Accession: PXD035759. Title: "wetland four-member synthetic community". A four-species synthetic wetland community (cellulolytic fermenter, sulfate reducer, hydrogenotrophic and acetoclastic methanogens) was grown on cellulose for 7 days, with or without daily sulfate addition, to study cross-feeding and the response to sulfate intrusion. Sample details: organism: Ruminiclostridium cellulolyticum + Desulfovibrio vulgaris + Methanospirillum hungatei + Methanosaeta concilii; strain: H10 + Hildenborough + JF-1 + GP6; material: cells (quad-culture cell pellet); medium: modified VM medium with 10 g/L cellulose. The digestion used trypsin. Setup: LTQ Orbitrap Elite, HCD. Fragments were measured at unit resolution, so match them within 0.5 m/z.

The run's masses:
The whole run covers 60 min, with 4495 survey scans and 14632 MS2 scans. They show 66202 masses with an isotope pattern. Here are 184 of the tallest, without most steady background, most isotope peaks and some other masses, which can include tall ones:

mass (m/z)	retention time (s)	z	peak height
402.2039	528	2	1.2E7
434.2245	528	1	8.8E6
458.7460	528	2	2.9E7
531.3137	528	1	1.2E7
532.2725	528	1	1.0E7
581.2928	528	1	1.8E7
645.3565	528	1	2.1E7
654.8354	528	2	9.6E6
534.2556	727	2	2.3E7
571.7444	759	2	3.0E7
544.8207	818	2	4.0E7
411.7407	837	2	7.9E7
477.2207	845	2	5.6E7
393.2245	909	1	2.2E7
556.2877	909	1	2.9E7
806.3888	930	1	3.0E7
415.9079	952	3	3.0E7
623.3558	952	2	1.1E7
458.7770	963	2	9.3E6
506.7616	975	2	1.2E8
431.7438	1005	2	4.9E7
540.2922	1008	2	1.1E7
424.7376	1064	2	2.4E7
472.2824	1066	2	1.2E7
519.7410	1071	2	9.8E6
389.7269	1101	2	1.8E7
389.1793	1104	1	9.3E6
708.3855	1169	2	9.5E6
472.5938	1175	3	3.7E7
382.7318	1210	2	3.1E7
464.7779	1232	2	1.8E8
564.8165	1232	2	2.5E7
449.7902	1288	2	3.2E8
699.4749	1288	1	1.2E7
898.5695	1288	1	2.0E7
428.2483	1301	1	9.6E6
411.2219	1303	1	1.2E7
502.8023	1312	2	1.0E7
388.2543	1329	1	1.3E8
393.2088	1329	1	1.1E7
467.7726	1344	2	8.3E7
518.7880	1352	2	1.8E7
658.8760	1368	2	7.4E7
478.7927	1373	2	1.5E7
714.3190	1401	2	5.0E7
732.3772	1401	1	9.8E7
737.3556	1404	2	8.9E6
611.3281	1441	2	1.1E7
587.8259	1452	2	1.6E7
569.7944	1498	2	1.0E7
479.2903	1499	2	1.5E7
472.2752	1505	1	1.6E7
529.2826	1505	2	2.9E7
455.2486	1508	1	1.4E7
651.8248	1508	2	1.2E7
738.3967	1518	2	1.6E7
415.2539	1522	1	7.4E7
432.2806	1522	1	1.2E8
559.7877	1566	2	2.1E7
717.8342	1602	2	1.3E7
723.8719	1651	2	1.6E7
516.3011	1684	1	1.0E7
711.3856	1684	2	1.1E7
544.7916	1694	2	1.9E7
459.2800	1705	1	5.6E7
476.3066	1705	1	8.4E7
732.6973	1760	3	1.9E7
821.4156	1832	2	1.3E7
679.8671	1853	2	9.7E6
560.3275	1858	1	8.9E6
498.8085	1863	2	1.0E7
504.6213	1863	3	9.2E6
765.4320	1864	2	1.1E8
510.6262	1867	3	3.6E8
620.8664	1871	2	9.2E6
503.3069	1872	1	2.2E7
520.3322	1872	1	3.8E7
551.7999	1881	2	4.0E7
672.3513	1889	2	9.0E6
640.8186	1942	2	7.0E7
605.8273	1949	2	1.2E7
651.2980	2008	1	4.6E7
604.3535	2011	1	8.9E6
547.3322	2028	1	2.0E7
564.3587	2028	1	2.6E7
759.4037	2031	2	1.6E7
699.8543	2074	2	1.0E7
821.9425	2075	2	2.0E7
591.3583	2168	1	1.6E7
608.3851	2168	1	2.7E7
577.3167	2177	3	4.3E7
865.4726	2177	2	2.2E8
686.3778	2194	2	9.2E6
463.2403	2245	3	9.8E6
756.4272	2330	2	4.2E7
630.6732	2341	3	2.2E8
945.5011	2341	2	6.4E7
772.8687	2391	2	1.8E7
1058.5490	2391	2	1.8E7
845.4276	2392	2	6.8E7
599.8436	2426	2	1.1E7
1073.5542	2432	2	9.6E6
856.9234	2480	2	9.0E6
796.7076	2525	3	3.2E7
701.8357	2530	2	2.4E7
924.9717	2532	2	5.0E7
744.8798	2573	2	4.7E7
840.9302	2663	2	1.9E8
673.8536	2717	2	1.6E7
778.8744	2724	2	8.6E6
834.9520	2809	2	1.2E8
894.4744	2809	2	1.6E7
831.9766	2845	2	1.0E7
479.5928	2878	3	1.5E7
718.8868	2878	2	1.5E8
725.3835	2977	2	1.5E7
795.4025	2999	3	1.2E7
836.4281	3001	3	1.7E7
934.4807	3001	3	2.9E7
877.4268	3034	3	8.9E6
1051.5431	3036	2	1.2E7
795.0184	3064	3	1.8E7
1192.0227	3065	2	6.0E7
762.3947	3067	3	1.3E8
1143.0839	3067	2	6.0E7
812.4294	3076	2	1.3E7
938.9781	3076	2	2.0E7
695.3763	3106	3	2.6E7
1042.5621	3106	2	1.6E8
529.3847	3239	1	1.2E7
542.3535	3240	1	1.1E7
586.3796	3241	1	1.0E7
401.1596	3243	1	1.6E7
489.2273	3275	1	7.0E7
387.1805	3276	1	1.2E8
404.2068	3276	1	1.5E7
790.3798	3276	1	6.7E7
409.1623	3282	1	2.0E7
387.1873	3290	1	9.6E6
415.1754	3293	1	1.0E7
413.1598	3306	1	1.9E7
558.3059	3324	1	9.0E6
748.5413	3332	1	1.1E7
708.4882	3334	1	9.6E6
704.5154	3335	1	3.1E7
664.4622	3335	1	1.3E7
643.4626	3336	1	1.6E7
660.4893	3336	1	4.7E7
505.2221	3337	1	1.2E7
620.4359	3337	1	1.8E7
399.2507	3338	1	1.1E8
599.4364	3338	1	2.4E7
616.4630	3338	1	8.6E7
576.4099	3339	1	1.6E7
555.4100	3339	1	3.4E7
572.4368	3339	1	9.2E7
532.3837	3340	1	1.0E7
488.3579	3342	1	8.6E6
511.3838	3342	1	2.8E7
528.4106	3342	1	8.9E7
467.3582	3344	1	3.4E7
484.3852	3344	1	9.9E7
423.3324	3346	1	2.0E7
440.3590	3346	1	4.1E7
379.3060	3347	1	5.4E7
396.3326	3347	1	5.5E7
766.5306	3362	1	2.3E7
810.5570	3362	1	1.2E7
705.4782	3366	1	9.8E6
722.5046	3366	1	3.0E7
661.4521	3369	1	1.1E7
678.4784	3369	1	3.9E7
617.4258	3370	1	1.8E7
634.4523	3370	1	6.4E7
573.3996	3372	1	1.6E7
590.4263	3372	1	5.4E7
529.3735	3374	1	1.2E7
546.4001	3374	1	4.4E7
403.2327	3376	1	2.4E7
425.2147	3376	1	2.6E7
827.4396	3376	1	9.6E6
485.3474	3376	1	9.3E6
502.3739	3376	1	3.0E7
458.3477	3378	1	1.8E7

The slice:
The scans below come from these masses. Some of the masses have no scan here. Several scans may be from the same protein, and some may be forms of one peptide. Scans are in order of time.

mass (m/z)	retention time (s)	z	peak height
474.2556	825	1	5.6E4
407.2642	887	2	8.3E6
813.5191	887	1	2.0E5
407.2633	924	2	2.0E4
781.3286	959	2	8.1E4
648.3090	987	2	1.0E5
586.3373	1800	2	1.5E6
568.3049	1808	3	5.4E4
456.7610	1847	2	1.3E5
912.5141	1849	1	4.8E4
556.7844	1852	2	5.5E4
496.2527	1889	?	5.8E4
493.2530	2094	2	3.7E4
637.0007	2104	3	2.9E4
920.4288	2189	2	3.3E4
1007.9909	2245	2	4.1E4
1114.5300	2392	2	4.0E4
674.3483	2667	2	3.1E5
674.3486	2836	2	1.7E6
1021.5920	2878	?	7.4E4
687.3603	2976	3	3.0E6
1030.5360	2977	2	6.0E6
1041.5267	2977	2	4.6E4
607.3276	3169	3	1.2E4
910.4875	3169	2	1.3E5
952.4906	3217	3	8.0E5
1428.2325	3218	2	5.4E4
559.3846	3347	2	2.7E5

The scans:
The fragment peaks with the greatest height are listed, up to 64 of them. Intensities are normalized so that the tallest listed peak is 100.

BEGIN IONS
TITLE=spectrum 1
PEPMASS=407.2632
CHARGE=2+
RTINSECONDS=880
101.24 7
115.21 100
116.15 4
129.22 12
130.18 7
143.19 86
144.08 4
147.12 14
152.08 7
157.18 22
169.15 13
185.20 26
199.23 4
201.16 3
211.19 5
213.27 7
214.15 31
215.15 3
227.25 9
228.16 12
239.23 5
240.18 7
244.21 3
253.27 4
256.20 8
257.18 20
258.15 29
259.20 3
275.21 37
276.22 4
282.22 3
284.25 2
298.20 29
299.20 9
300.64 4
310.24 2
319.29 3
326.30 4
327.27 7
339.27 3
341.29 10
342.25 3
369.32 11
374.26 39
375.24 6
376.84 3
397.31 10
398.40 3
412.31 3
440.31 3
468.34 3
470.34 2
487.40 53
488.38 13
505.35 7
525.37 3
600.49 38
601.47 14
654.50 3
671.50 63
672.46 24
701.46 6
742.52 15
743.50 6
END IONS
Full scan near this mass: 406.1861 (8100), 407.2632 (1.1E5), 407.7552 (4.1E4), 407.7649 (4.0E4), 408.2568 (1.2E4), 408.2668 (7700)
Assigned peaks:
147.12,y1
275.21,y2
374.26,y3
487.40,y4
244.21,y4^2
600.49,y5
671.50,y6
742.52,y7
143.19,b2
214.15,b3
327.27,b4
440.31,b5
257.18,y2-18
258.15,y2-17
470.34,y4-17
654.50,y6-17
115.21,a2
412.31,a5
375.24,y3 M+1
488.38,y4 M+1
601.47,y5 M+1
672.46,y6 M+1
743.50,y7 M+1
Proposed peptide: AAALLVQK, almost certain

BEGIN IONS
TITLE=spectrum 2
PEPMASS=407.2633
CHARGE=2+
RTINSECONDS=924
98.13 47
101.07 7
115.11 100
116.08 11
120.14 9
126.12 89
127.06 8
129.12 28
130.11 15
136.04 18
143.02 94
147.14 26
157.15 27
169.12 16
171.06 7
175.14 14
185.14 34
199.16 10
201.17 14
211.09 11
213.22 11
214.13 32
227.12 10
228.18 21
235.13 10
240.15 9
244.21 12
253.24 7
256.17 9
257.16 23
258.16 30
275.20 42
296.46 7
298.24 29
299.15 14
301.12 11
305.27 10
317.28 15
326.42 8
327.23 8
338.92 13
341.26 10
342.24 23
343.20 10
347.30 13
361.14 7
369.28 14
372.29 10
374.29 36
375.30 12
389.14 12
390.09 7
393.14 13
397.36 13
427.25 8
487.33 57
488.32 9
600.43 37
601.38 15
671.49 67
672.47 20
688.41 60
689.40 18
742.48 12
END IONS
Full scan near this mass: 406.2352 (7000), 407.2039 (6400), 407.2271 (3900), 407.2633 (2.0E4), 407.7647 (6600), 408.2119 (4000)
The same precursor as scan 1. The peaks in common include scan 1's y1, y2, y3, y4, y4^2, y5, y6 and y7.
Assigned peaks:
147.14,y1
275.20,y2
374.29,y3
487.33,y4
244.21,y4^2
600.43,y5
671.49,y6
742.48,y7
143.02,b2
214.13,b3
327.23,b4
129.12,y1-18
257.16,y2-18
258.16,y2-17
115.11,a2
375.30,y3 M+1
488.32,y4 M+1
601.38,y5 M+1
672.47,y6 M+1
Proposed peptide: AAALLVQK, almost certain

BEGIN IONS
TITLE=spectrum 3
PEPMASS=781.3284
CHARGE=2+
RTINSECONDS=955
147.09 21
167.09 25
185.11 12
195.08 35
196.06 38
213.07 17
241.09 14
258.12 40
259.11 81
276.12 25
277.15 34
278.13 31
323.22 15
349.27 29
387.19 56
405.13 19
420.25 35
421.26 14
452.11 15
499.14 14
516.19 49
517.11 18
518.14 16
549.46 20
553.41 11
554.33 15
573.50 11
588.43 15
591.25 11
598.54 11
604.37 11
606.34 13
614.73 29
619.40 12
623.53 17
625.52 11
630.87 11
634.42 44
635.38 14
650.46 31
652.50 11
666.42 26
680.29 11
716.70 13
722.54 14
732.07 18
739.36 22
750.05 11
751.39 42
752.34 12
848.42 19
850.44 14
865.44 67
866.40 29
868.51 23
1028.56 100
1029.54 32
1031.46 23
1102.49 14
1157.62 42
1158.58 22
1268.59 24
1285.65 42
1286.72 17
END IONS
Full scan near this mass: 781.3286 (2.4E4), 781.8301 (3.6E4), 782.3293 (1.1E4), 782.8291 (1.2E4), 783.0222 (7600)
Assigned peaks:
147.09,y1
349.27,y3
420.25,y4
549.46,y5
650.46,y6
751.39,y7
865.44,y8
1028.56,y9
1157.62,y10
1285.65,y11
277.15,b2
405.13,b3
848.42,y8-17
1268.59,y11-17
259.11,b2-18
387.19,b3-18
516.19,b4-18
680.29,b5-17
421.26,y4 M+1
517.11,b4-18 M+1
752.34,y7 M+1
866.40,y8 M+1
1029.54,y9 M+1
1158.58,y10 M+1
1286.72,y11 M+1
Proposed peptide: EM(ox)QEYNTTEAAMK, almost certain

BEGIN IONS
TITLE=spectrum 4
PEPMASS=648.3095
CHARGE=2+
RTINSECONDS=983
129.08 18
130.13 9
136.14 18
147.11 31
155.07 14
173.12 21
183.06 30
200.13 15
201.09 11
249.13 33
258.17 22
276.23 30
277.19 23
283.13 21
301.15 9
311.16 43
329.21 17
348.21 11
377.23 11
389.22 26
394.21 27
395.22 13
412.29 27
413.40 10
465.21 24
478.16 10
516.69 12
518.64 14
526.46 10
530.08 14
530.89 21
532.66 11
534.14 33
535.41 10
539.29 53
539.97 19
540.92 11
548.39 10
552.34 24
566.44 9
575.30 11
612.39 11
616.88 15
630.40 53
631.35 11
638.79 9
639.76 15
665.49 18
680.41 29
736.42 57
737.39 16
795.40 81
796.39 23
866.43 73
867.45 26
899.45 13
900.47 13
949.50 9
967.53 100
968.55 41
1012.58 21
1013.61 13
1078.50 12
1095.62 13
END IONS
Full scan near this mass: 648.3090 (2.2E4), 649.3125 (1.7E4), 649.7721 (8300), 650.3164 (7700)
Assigned peaks:
147.11,y1
276.23,y2
389.22,y3
552.34,y4
680.41,y5
795.40,y6
866.43,y7
967.53,y8
1095.62,y9
548.39,y9^2
201.09,b2
329.21,b3
129.08,y1-18
258.17,y2-18
949.50,y8-18
1078.50,y9-17
183.06,b2-18
311.16,b3-18
412.29,b4-18
173.12,a2
301.15,a3
136.14,Imm-Y
413.40,b4-18 M+1
796.39,y6 M+1
867.45,y7 M+1
968.55,y8 M+1
Proposed peptide: EAQTADQYIEK, almost certain

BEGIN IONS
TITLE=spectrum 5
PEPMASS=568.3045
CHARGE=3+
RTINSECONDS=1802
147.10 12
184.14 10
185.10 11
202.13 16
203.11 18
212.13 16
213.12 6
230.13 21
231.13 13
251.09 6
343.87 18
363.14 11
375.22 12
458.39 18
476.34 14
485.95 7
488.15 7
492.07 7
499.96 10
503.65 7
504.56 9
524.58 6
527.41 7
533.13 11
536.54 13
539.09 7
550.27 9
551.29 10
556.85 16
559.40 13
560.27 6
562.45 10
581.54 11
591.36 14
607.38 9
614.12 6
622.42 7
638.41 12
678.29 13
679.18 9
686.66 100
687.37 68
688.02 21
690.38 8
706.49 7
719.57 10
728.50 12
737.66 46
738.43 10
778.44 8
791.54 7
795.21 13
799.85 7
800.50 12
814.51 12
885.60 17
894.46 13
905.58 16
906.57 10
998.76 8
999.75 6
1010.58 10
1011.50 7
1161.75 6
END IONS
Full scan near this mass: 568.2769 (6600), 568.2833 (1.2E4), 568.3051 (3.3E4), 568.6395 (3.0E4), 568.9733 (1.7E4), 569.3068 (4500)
Assigned peaks:
147.10,y1
363.14,y3
476.34,y4
343.87,y6^2
814.51,y7
885.60,y8
998.76,y9
499.96,y9^2
1161.75,y10
581.54,y10^2
638.41,y11^2
737.66,y13^2
492.07,y13^3
795.21,y14^2
230.13,b2
728.50,y13-18^2
212.13,b2-18
202.13,a2
458.39,y12^3 or y4-18
686.66,y12^2 or y6
562.45,precursor-18^3
999.75,y9 M+1
Proposed peptide: NDTPNYLAKPLITDK, almost certain

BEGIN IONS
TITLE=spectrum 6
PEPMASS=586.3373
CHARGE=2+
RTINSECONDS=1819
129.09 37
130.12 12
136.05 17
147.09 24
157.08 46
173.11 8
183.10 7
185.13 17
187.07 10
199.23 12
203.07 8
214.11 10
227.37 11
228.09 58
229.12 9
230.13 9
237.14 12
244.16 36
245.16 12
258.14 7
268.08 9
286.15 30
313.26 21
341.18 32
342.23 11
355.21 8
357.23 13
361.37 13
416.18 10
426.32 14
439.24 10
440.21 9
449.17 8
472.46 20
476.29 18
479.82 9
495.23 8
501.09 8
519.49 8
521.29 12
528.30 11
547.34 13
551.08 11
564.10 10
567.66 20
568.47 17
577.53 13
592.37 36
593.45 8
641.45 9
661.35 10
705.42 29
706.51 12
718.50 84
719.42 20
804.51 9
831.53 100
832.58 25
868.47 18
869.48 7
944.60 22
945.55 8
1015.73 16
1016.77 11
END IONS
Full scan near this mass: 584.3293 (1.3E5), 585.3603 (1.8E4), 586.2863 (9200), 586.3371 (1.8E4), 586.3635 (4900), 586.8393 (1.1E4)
Assigned peaks:
147.09,y1
361.37,y3
547.34,y5
661.35,y6
718.50,y7
831.53,y8
944.60,y9
1015.73,y10
157.08,b2
228.09,b3
341.18,b4
129.09,a2
313.26,a4
426.32,a5
577.53,precursor-18^2
719.42,y7 M+1
832.58,y8 M+1
945.55,y9 M+1
1016.77,y10 M+1
Proposed peptide: GVAILGNGELTK, almost certain

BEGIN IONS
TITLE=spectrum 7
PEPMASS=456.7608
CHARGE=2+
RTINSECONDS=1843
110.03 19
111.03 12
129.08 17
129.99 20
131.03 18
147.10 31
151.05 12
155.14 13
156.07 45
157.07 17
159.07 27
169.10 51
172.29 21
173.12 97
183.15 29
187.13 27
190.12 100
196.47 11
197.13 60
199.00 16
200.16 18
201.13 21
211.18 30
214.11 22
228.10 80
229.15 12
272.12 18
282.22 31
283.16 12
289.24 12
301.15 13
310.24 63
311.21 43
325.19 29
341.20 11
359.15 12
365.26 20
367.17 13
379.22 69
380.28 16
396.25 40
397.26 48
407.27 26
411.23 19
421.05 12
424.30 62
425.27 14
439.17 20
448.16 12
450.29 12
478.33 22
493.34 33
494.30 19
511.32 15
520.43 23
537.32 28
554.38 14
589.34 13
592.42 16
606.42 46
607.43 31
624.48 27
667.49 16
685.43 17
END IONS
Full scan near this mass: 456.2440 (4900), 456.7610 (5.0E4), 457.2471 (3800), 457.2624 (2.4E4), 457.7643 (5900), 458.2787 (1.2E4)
Assigned peaks:
190.12,y2
289.24,y3
685.43,y7
228.10,b2
325.19,b3
424.30,b4
537.32,b5
624.48,b6
272.12,y3-17
359.15,y4-17
211.18,b2-17
407.27,b4-17
606.42,b6-18
200.16,a2
425.27,b4 M+1
Proposed peptide: INPVLSVNG, almost certain

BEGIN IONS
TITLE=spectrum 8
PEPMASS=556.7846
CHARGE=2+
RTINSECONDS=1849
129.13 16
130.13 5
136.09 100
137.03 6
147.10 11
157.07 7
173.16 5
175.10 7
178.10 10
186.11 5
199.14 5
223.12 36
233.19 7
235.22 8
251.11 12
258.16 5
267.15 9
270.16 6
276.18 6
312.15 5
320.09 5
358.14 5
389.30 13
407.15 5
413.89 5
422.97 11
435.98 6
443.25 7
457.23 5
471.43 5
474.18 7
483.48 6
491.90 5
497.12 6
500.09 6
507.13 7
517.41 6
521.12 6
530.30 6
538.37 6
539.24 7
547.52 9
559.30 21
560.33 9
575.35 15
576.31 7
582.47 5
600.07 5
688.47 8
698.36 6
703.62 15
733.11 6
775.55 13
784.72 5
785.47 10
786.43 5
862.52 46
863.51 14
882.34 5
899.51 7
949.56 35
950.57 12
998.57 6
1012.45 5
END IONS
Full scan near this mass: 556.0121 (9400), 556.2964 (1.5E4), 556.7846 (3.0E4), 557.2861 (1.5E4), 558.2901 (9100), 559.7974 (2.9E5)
Assigned peaks:
147.10,y1
276.18,y2
389.30,y3
575.35,y4
688.47,y5
775.55,y6
862.52,y7
949.56,y8
251.11,b2
538.37,b5
129.13,y1-18
258.16,y2-18
422.97,y7-18^2
233.19,b2-18
320.09,b3-18
407.15,b4-18
223.12,a2
576.31,y4 M+1
863.51,y7 M+1
950.57,y8 M+1
Proposed peptide: YSSSIWLEK, almost certain

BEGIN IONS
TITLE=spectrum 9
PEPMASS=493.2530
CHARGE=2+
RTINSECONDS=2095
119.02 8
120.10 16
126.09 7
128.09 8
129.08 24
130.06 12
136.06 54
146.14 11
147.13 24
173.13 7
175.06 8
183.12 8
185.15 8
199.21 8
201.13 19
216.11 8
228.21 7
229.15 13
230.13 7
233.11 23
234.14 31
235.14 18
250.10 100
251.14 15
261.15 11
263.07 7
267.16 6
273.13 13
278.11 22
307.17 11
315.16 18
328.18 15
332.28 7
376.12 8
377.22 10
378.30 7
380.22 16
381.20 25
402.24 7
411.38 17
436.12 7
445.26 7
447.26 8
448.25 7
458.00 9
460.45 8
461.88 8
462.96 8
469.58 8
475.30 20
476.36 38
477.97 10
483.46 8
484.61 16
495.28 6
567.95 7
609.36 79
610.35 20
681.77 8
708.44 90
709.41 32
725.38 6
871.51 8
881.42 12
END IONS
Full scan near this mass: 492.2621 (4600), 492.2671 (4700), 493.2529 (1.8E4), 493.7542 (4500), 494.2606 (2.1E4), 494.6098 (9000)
Assigned peaks:
147.13,y1
234.14,y2
381.20,y3
609.36,y5
708.44,y6
871.51,y7
278.11,b2
377.22,b3
129.08,y1-18
216.11,y2-18
261.15,b2-17
250.10,a2
120.10,Imm-F
136.06,Imm-Y
610.35,y5 M+1
709.41,y6 M+1
Proposed peptide: NYVDLFSK, almost certain

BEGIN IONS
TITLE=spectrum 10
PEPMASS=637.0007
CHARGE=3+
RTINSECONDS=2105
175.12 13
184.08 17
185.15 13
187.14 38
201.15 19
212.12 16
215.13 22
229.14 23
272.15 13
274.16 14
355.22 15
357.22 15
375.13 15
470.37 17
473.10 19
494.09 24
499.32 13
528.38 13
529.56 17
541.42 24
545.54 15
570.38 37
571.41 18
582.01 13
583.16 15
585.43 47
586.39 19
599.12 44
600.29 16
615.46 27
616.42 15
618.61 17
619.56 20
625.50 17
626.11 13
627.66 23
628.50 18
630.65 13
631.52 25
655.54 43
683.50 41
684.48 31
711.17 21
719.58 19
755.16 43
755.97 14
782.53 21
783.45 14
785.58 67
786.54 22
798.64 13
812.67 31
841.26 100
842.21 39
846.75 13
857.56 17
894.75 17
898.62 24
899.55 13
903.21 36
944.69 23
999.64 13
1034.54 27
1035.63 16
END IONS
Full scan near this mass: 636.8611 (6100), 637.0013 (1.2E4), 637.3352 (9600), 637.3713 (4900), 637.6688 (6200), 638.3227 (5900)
Assigned peaks:
175.12,y1
272.15,y2
499.32,y4
570.38,y5
683.50,y6
782.53,y7
541.42,y10^2
599.12,y11^2
655.54,y12^2
719.58,y13^2
755.16,y14^2
812.67,y15^2
841.26,y16^2
229.14,b2
999.64,b10
212.12,b2-17
583.16,b6-17
201.15,a2 or b4^2
571.41,y5 M+1
Proposed peptide: NNGDAQIDGNKVLANLPR, almost certain

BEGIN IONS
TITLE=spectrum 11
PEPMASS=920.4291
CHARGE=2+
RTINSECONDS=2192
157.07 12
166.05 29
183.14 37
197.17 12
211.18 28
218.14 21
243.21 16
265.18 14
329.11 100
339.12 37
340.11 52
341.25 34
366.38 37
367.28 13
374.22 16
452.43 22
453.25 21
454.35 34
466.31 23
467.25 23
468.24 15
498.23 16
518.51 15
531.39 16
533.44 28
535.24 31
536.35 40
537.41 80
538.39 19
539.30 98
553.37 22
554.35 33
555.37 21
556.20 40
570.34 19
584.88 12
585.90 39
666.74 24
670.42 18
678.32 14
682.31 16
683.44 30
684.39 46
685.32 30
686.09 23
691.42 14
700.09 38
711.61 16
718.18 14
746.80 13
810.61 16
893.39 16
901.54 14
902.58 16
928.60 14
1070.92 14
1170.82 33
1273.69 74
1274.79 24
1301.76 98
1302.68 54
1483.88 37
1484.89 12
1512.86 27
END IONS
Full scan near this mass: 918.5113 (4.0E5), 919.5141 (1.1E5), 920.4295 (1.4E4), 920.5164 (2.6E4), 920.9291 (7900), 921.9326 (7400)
Assigned peaks:
166.05,y1
329.11,y2
539.30,y4
670.42,y5
243.21,b4
498.23,b6
928.60,b10
585.90,b13^2
1301.76,b14
700.09,b15^2
1302.68,b14 M+1
Proposed peptide: AGGGVRPGFEGGQMPLYM(ox), highly likely

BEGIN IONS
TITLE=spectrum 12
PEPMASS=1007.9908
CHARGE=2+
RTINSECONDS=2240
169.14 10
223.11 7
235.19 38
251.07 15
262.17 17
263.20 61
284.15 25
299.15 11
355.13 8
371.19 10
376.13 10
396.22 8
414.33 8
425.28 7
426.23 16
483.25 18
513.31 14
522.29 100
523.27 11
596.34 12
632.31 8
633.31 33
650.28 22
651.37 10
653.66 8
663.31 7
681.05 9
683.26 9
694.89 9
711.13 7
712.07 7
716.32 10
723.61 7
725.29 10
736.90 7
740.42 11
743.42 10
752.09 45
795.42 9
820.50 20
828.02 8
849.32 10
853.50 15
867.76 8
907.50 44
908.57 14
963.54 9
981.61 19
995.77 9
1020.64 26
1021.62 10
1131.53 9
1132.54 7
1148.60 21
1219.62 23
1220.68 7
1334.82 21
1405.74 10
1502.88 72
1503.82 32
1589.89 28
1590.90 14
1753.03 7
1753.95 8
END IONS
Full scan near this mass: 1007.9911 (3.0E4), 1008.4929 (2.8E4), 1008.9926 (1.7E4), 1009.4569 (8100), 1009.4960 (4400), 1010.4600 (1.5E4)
Assigned peaks:
262.17,y2
425.28,y3
522.29,y4
650.28,y5
820.50,y7
907.50,y8
1020.64,y9
1148.60,y10
1219.62,y11
1334.82,y12
1405.74,y13
1502.88,y14
752.09,y14^2
1589.89,y15
795.42,y15^2
1753.03,y16
263.20,b2
426.23,b3
513.31,b4
632.31,y5-18
633.31,y5-17
1131.53,y10-17
663.31,b6-18
849.32,b8-18
235.19,a2
523.27,y4 M+1
651.37,y5 M+1
908.57,y8 M+1
1021.62,y9 M+1
1132.54,y10-17 M+1
1220.68,y11 M+1
1503.82,y14 M+1
Proposed peptide: VYYSPADAQISGIQPYDK, almost certain

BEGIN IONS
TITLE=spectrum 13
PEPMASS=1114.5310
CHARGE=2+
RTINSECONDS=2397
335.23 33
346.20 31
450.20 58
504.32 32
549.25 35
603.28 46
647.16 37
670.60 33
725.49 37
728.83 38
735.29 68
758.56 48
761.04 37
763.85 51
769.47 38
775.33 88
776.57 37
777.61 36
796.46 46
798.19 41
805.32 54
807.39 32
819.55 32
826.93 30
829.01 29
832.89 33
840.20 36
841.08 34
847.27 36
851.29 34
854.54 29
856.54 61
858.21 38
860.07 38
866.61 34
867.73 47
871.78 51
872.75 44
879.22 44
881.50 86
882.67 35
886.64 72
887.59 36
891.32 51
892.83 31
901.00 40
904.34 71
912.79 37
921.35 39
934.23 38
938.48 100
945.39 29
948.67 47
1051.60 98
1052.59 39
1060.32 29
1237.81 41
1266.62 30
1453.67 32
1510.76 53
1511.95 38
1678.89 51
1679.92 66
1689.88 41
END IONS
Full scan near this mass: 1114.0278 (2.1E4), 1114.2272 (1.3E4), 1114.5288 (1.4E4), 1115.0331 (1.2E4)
Assigned peaks:
603.28,y5
775.33,y7
938.48,y8
1051.60,y9
1453.67,y13
1510.76,y14
1678.89,y16
840.20,y16^2
549.25,b5
945.39,b10-17
1052.59,y9 M+1
1511.95,y14 M+1
Proposed peptide: VYGNDPAGSTTILYGDLNNDK via the M+1 peak, highly likely

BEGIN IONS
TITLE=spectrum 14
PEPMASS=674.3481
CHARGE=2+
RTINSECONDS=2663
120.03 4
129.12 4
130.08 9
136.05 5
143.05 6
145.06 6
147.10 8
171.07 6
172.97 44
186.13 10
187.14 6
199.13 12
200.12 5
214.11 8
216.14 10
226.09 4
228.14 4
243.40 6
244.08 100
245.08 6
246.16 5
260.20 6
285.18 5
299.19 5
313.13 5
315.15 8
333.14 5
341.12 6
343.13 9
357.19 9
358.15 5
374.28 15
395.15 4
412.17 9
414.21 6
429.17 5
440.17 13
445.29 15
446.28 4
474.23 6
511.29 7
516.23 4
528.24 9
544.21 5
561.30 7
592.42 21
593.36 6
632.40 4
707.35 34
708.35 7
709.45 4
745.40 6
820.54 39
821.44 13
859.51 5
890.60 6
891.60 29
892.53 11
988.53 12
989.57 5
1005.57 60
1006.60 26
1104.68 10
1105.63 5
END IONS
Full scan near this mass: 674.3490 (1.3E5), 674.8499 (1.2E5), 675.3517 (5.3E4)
Assigned peaks:
147.10,y1
260.20,y2
374.28,y3
445.29,y4
592.42,y5
707.35,y6
820.54,y7
891.60,y8
1005.57,y9
1104.68,y10
172.97,b2
244.08,b3
343.13,b4
528.24,b6
129.12,y1-18
130.08,y1-17
357.19,y3-17
988.53,y9-17
226.09,b3-18
440.17,b5-17
511.29,b6-17
145.06,a2
216.14,a3
315.15,a4
429.17,a5
120.03,Imm-F
593.36,y5 M+1
708.35,y6 M+1
821.44,y7 M+1
892.53,y8 M+1
989.57,y9-17 M+1
1006.60,y9 M+1
1105.63,y10 M+1
Proposed peptide: DGAVNALDFANLK, almost certain

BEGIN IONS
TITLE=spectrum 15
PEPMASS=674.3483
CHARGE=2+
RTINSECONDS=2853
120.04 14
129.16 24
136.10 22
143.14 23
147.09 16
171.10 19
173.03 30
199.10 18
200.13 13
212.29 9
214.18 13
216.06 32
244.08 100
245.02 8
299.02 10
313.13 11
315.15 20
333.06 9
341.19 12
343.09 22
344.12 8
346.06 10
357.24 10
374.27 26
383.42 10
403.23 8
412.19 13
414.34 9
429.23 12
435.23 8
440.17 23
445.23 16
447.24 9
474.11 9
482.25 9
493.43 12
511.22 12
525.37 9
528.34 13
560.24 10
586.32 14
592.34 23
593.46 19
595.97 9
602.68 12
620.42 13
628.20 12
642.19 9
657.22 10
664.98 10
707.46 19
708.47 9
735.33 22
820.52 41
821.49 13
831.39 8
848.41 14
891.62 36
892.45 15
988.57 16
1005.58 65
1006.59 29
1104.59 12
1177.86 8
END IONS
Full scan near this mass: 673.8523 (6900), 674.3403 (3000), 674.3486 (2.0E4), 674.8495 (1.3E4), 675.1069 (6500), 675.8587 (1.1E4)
The same precursor as scan 14, but 3 min later. Recurring here: that scan's y3, y4, y5, y6, y7, y8, y9 and y10.
Assigned peaks:
147.09,y1
374.27,y3
445.23,y4
592.34,y5
707.46,y6
820.52,y7
891.62,y8
1005.58,y9
1104.59,y10
173.03,b2
244.08,b3
343.09,b4
528.34,b6
129.16,y1-18
357.24,y3-17
440.17,b5-17
511.22,b6-17
216.06,a3
315.15,a4
429.23,a5
120.04,Imm-F
708.47,y6 M+1
821.49,y7 M+1
892.45,y8 M+1
1006.59,y9 M+1
Proposed peptide: DGAVNALDFANLK, almost certain

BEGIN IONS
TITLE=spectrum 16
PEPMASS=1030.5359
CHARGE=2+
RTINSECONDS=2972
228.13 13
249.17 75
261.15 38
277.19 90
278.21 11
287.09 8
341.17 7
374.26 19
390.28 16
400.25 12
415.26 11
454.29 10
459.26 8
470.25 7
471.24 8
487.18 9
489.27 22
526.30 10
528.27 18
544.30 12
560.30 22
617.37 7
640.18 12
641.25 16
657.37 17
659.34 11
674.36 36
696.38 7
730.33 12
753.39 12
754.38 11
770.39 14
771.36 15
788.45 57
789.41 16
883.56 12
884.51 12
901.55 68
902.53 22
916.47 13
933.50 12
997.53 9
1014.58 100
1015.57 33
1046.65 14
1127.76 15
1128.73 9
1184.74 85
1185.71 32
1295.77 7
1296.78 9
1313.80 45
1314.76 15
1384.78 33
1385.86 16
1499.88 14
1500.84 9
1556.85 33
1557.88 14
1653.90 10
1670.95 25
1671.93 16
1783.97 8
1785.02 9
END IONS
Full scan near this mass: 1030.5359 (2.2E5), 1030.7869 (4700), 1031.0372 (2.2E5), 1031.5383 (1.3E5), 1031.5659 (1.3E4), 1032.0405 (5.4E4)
Assigned peaks:
261.15,y2
374.26,y3
489.27,y4
560.30,y5
674.36,y6
788.45,y7
901.55,y8
1014.58,y9
1127.76,y10
1184.74,y11
1313.80,y12
1384.78,y13
1499.88,y14
1556.85,y15
1670.95,y16
1783.97,y17
277.19,b2
390.28,b3
933.50,b9
1046.65,b10
1500.84,b14
471.24,y4-18
770.39,y7-18
771.36,y7-17
997.53,y9-17
1295.77,y12-18
1296.78,y12-17
1653.90,y16-17
487.18,b4-17
544.30,b5-17
659.34,b6-17
730.33,b7-17
916.47,b9-17
249.17,a2
657.37,y6-17 or y12^2
883.56,y8-18 or y17-18^2
789.41,y7 M+1
902.53,y8 M+1
1015.57,y9 M+1
1128.73,y10 M+1
1185.71,y11 M+1
1314.76,y12 M+1
1385.86,y13 M+1
1557.88,y15 M+1
1671.93,y16 M+1
1785.02,y17 M+1
Proposed peptide: YLLNGDAEGIILNNADINK, almost certain

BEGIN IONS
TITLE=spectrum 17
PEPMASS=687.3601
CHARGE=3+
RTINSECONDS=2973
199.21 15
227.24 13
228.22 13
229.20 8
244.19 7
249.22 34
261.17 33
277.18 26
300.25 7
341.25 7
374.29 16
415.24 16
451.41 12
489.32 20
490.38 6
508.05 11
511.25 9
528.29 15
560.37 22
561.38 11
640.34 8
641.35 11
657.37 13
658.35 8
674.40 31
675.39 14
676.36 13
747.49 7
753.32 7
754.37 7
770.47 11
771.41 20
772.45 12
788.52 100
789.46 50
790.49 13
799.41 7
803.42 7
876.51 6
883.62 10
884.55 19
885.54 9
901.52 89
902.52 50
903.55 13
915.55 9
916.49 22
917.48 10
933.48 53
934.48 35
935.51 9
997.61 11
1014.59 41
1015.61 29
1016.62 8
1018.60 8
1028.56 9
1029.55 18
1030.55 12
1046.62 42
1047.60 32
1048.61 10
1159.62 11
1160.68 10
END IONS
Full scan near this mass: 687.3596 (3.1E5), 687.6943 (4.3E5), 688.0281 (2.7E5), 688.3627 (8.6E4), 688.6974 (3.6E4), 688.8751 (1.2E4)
Same neutral mass as scan 16, in a different charge state and at about the same time. Shared peaks include scan 16's y2, y3, y4, y5, y6, y7, y8 and y9.
Assigned peaks:
261.17,y2
374.29,y3
489.32,y4
560.37,y5
674.40,y6
788.52,y7
901.52,y8
451.41,y8^2
1014.59,y9
508.05,y9^2
277.18,b2
747.49,b7
876.51,b8
933.48,b9
1046.62,b10
1159.62,b11
244.19,y2-17
771.41,y7-17
997.61,y9-17
916.49,b9-17
1028.56,b10-18
1029.55,b10-17
249.22,a2
1018.60,a10
657.37,y12^2 or y6-17
883.62,y17-18^2 or y8-18
490.38,y4 M+1
675.39,y6 M+1
772.45,y7-17 M+1
789.46,y7 M+1
902.52,y8 M+1
917.48,b9-17 M+1
934.48,b9 M+1
1015.61,y9 M+1
1030.55,b10-17 M+1
1047.60,b10 M+1
1160.68,b11 M+1
Proposed peptide: YLLNGDAEGIILNNADINK, almost certain

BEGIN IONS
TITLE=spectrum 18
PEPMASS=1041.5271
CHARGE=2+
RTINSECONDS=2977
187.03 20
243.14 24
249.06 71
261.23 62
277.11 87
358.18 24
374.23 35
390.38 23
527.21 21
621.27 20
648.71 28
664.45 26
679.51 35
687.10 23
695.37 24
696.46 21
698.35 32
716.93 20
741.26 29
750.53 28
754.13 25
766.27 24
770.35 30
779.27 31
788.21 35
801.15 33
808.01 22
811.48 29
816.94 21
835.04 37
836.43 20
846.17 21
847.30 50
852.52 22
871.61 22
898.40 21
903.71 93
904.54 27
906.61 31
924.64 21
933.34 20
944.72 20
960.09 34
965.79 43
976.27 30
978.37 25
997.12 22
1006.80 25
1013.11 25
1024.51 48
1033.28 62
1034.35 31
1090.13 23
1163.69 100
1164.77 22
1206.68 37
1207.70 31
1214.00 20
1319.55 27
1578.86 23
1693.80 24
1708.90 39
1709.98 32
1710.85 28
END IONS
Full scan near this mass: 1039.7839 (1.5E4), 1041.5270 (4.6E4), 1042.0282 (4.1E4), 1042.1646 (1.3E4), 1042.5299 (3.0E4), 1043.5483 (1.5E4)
Compared with scan 17, the neutral mass is about 21.98 Da heavier. Shared peaks include scan 17's b2, y2, y3 and y7. Moved by the same mass: scan 17's b8 to 898.40.
Assigned peaks:
261.23,y2
374.23,y3
788.21,y7
1578.86,y15
847.30,y16^2
903.71,y17^2
960.09,y18^2
277.11,b2
390.38,b3
698.35,b6
898.40,b8
1708.90,b16
243.14,y2-18
770.35,y7-18
249.06,a2
741.26,a7
1709.98,b16 M+1
Proposed peptide: YLLNGDAEGIILNNADINK with a sodium ion in place of a proton (+21.982 Da) (unlocalised), highly likely

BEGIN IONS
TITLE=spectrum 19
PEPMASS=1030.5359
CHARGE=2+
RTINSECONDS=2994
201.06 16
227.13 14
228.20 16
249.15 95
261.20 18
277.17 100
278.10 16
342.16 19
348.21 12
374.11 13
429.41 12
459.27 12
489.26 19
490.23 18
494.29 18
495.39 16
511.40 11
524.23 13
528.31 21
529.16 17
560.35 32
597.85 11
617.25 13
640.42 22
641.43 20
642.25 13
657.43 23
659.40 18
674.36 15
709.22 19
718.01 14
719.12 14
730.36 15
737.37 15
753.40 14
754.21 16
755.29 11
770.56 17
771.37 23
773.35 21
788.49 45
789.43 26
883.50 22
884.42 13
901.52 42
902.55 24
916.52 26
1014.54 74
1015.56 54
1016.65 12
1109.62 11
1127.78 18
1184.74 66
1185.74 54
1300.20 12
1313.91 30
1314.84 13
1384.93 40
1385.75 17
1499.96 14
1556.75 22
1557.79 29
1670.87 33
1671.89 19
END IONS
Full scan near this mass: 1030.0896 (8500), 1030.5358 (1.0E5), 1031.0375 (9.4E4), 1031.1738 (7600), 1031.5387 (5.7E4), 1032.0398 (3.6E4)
The same precursor as scan 16 and at about the same time. Recurring here: scan 16's y9, y10, y11, y12, y13, y14, y15 and y16.
Assigned peaks:
261.20,y2
489.26,y4
560.35,y5
674.36,y6
788.49,y7
901.52,y8
1014.54,y9
1127.78,y10
1184.74,y11
1313.91,y12
1384.93,y13
1499.96,y14
1556.75,y15
1670.87,y16
277.17,b2
771.37,y7-17
659.40,b6-17
730.36,b7-17
916.52,b9-17
249.15,a2
657.43,y12^2 or y6-17
883.50,y8-18 or y17-18^2
789.43,y7 M+1
902.55,y8 M+1
1015.56,y9 M+1
1185.74,y11 M+1
1314.84,y12 M+1
1385.75,y13 M+1
1671.89,y16 M+1
Proposed peptide: YLLNGDAEGIILNNADINK, almost certain

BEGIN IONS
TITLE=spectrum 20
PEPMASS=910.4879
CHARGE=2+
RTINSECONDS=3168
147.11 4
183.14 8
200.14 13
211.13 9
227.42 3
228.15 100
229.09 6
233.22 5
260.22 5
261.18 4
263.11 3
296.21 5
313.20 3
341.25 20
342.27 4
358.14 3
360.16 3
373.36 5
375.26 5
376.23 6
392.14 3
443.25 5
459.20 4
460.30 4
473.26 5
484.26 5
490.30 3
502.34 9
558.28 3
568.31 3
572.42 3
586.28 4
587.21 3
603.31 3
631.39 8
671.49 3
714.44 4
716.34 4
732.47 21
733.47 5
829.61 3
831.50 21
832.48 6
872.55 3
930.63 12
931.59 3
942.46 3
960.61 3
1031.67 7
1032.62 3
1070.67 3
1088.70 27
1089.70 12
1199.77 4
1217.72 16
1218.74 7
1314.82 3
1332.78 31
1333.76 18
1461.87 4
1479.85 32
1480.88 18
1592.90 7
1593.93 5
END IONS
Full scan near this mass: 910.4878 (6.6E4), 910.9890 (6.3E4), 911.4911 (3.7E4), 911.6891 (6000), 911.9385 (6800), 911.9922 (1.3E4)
Assigned peaks:
147.11,y1
260.22,y2
373.36,y3
502.34,y4
631.39,y5
831.50,y7
930.63,y8
1031.67,y9
1088.70,y10
1217.72,y11
1332.78,y12
1479.85,y13
1592.90,y14
228.15,b2
341.25,b3
603.31,b5
1199.77,y11-18
1314.82,y12-18
1461.87,y13-18
211.13,b2-17
586.28,b5-17
872.55,b8-18
200.14,a2
313.20,a3
460.30,a4
732.47,y6 or b6
832.48,y7 M+1
931.59,y8 M+1
1032.62,y9 M+1
1089.70,y10 M+1
1218.74,y11 M+1
1333.76,y12 M+1
1480.88,y13 M+1
1593.93,y14 M+1
Proposed peptide: LNIFDEGTVVTEELLK, almost certain

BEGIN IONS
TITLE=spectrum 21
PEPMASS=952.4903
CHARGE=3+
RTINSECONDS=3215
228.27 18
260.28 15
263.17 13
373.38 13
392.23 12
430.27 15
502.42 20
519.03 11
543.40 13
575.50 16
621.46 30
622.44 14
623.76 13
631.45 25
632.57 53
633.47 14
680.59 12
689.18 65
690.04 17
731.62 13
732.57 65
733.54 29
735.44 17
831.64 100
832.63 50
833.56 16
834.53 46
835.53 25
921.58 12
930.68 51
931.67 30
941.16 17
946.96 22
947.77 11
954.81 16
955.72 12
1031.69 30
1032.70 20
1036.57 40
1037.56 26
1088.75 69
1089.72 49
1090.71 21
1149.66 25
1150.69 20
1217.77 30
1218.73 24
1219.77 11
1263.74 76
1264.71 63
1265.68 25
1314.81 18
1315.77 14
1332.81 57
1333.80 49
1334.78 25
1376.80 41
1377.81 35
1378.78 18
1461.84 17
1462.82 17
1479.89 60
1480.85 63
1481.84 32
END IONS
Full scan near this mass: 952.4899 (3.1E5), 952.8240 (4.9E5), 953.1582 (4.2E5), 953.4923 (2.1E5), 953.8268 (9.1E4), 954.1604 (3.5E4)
Against scan 20, the neutral mass is about 1035.49 Da heavier. The peaks in common include that scan's y5, y7, y8, y9, y10, y11, y12 and y13. Shifted by that mass: that scan's b2 to 1263.74 (b11 here), b3 to 1376.80 (b12 here).
Assigned peaks:
260.28,y2
373.38,y3
502.42,y4
631.45,y5
732.57,y6
831.64,y7
930.68,y8
1031.69,y9
1088.75,y10
1217.77,y11
1332.81,y12
1479.89,y13
621.46,b5
735.44,b6
834.53,b7
921.58,b8
1036.57,b9
519.03,b9^2
1149.66,b10
575.50,b10^2
1263.74,b11
632.57,b11^2
1376.80,b12
689.18,b12^2
1314.81,y12-18
1461.84,y13-18
731.62,y13-18^2
954.81,b17-18^2
946.96,precursor-18^3
622.44,b5 M+1
733.54,y6 M+1
832.63,y7 M+1
835.53,b7 M+1
931.67,y8 M+1
1032.70,y9 M+1
1037.56,b9 M+1
1089.72,y10 M+1
1150.69,b10 M+1
1218.73,y11 M+1
1264.71,b11 M+1
1315.77,y12-18 M+1
1333.80,y12 M+1
1377.81,b12 M+1
1462.82,y13-18 M+1
1480.85,y13 M+1
Proposed peptide: KYTEVNVSDLNIFDEGTVVTEELLK, almost certain

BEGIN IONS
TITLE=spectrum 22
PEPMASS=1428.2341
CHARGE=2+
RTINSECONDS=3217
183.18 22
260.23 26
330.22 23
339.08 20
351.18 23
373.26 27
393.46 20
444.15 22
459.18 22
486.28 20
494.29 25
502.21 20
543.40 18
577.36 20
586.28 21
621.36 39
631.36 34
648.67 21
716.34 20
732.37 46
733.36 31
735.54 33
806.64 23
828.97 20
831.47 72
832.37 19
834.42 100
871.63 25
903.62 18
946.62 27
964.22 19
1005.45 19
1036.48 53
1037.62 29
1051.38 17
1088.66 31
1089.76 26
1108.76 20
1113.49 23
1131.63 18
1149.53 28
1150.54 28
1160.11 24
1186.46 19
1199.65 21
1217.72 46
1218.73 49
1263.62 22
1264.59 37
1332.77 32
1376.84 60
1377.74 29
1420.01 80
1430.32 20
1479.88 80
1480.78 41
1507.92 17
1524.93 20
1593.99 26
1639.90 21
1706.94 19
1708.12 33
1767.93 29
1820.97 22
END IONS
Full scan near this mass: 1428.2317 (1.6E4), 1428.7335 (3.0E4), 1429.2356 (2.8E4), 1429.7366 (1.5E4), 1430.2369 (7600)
Same neutral mass as scan 21, at another charge and at about the same time. Shared peaks include scan 21's y4, y5, y6, y7, y10, y11, y12 and y13.
Assigned peaks:
260.23,y2
373.26,y3
502.21,y4
631.36,y5
732.37,y6
831.47,y7
1088.66,y10
1217.72,y11
1332.77,y12
1479.88,y13
1706.94,y15
393.46,b3
621.36,b5
735.54,b6
834.42,b7
1036.48,b9
1149.53,b10
1263.62,b11
1376.84,b12
1767.93,b15
1199.65,y11-18
903.62,b8-18
1131.63,b10-18
494.29,a4
832.37,y7 M+1
1037.62,b9 M+1
1089.76,y10 M+1
1377.74,b12 M+1
1480.78,y13 M+1
Proposed peptide: KYTEVNVSDLNIFDEGTVVTEELLK, almost certain

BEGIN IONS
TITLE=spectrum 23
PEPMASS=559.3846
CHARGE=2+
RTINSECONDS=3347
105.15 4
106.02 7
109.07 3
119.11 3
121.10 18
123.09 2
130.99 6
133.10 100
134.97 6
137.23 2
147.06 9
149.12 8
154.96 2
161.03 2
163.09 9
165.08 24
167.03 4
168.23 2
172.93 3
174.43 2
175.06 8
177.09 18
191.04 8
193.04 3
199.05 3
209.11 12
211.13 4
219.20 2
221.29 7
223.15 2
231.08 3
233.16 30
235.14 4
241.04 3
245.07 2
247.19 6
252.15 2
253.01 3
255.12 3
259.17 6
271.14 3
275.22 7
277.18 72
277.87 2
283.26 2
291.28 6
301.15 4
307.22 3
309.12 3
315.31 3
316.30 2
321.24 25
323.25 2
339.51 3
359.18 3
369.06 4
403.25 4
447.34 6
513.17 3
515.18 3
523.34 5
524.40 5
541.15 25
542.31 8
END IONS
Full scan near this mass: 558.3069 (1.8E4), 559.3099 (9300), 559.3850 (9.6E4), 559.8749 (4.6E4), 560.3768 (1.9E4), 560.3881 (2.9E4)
Assigned peaks: none
Proposed peptide: no peptide assigned

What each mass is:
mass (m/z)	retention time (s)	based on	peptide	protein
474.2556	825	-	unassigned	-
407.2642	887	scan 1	AAALLVQK	Phosphocarrier, HPr family (B8I8F1)
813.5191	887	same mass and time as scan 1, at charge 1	AAALLVQK	Phosphocarrier, HPr family (B8I8F1)
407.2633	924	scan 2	AAALLVQK	Phosphocarrier, HPr family (B8I8F1)
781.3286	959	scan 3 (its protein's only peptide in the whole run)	EM(ox)QEYNTTEAAMK	Uncharacterized protein (B8I2Q6) (rests on one peptide)
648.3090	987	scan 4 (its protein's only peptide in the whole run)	EAQTADQYIEK	Small GTP-binding protein (B8I9F3) (rests on one peptide)
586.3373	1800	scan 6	GVAILGNGELTK	rplO
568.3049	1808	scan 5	NDTPNYLAKPLITDK	non-reducing end alpha-L-arabinofuranosidase (B8I9D8)
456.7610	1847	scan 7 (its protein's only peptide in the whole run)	INPVLSVNG	Uncharacterized protein (B8I457) (rests on one peptide)
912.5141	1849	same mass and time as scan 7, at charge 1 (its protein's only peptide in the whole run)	INPVLSVNG	Uncharacterized protein (B8I457) (rests on one peptide)
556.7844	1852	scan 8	YSSSIWLEK	Phosphocarrier, HPr family (B8I8F1)
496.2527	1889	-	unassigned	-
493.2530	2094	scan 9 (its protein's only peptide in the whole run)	NYVDLFSK	Binding-protein-dependent transport systems inner membrane component (B8I8V8) (rests on one peptide)
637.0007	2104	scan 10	NNGDAQIDGNKVLANLPR	non-reducing end alpha-L-arabinofuranosidase (B8I9D8)
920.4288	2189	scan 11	AGGGVRPGFEGGQMPLYM(ox)	rplO
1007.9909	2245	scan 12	VYYSPADAQISGIQPYDK	Glucanase (B8I0N0)
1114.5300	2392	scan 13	VYGNDPAGSTTILYGDLNNDK via the M+1 peak	Glucanase (B8I0N0)
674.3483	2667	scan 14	DGAVNALDFANLK	Glucanase (B8I0N0)
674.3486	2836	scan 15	DGAVNALDFANLK	Glucanase (B8I0N0)
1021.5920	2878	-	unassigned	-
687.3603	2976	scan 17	YLLNGDAEGIILNNADINK	Glucanase (B8I0N0)
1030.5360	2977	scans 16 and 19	YLLNGDAEGIILNNADINK	Glucanase (B8I0N0)
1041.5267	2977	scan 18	YLLNGDAEGIILNNADINK plus a sodium ion in place of a proton (+21.982 Da), site not determined	Glucanase (B8I0N0)
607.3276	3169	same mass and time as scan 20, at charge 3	LNIFDEGTVVTEELLK	rplO
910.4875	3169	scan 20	LNIFDEGTVVTEELLK	rplO
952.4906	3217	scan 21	KYTEVNVSDLNIFDEGTVVTEELLK	rplO
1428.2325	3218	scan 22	KYTEVNVSDLNIFDEGTVVTEELLK	rplO
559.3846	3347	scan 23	unassigned	-

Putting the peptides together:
- Scans 1, 2 and 8: 2 peptides of Phosphocarrier, HPr family (Ccel_0806, B8I8F1). These scans cover residues 18-25 and 29-37 of its 85 residues.
- Scans 5 and 10: 2 peptides of non-reducing end alpha-L-arabinofuranosidase (Ccel_1036, B8I9D8). These scans cover residues 250-264 and 472-489 of its 501 residues.
- Scans 6, 11, 20, 21 and 22: 4 peptides of Large ribosomal subunit protein uL15 (rplO, B8I7Z8). These scans cover residues 42-59, 74-98 and 109-120 of its 147 residues.
- Scans 12, 13, 14, 15, 16, 17, 18 and 19: 4 peptides of Glucanase (Ccel_1249, B8I0N0). These scans cover residues 535-552, 616-636 and 649-680 of its 686 residues.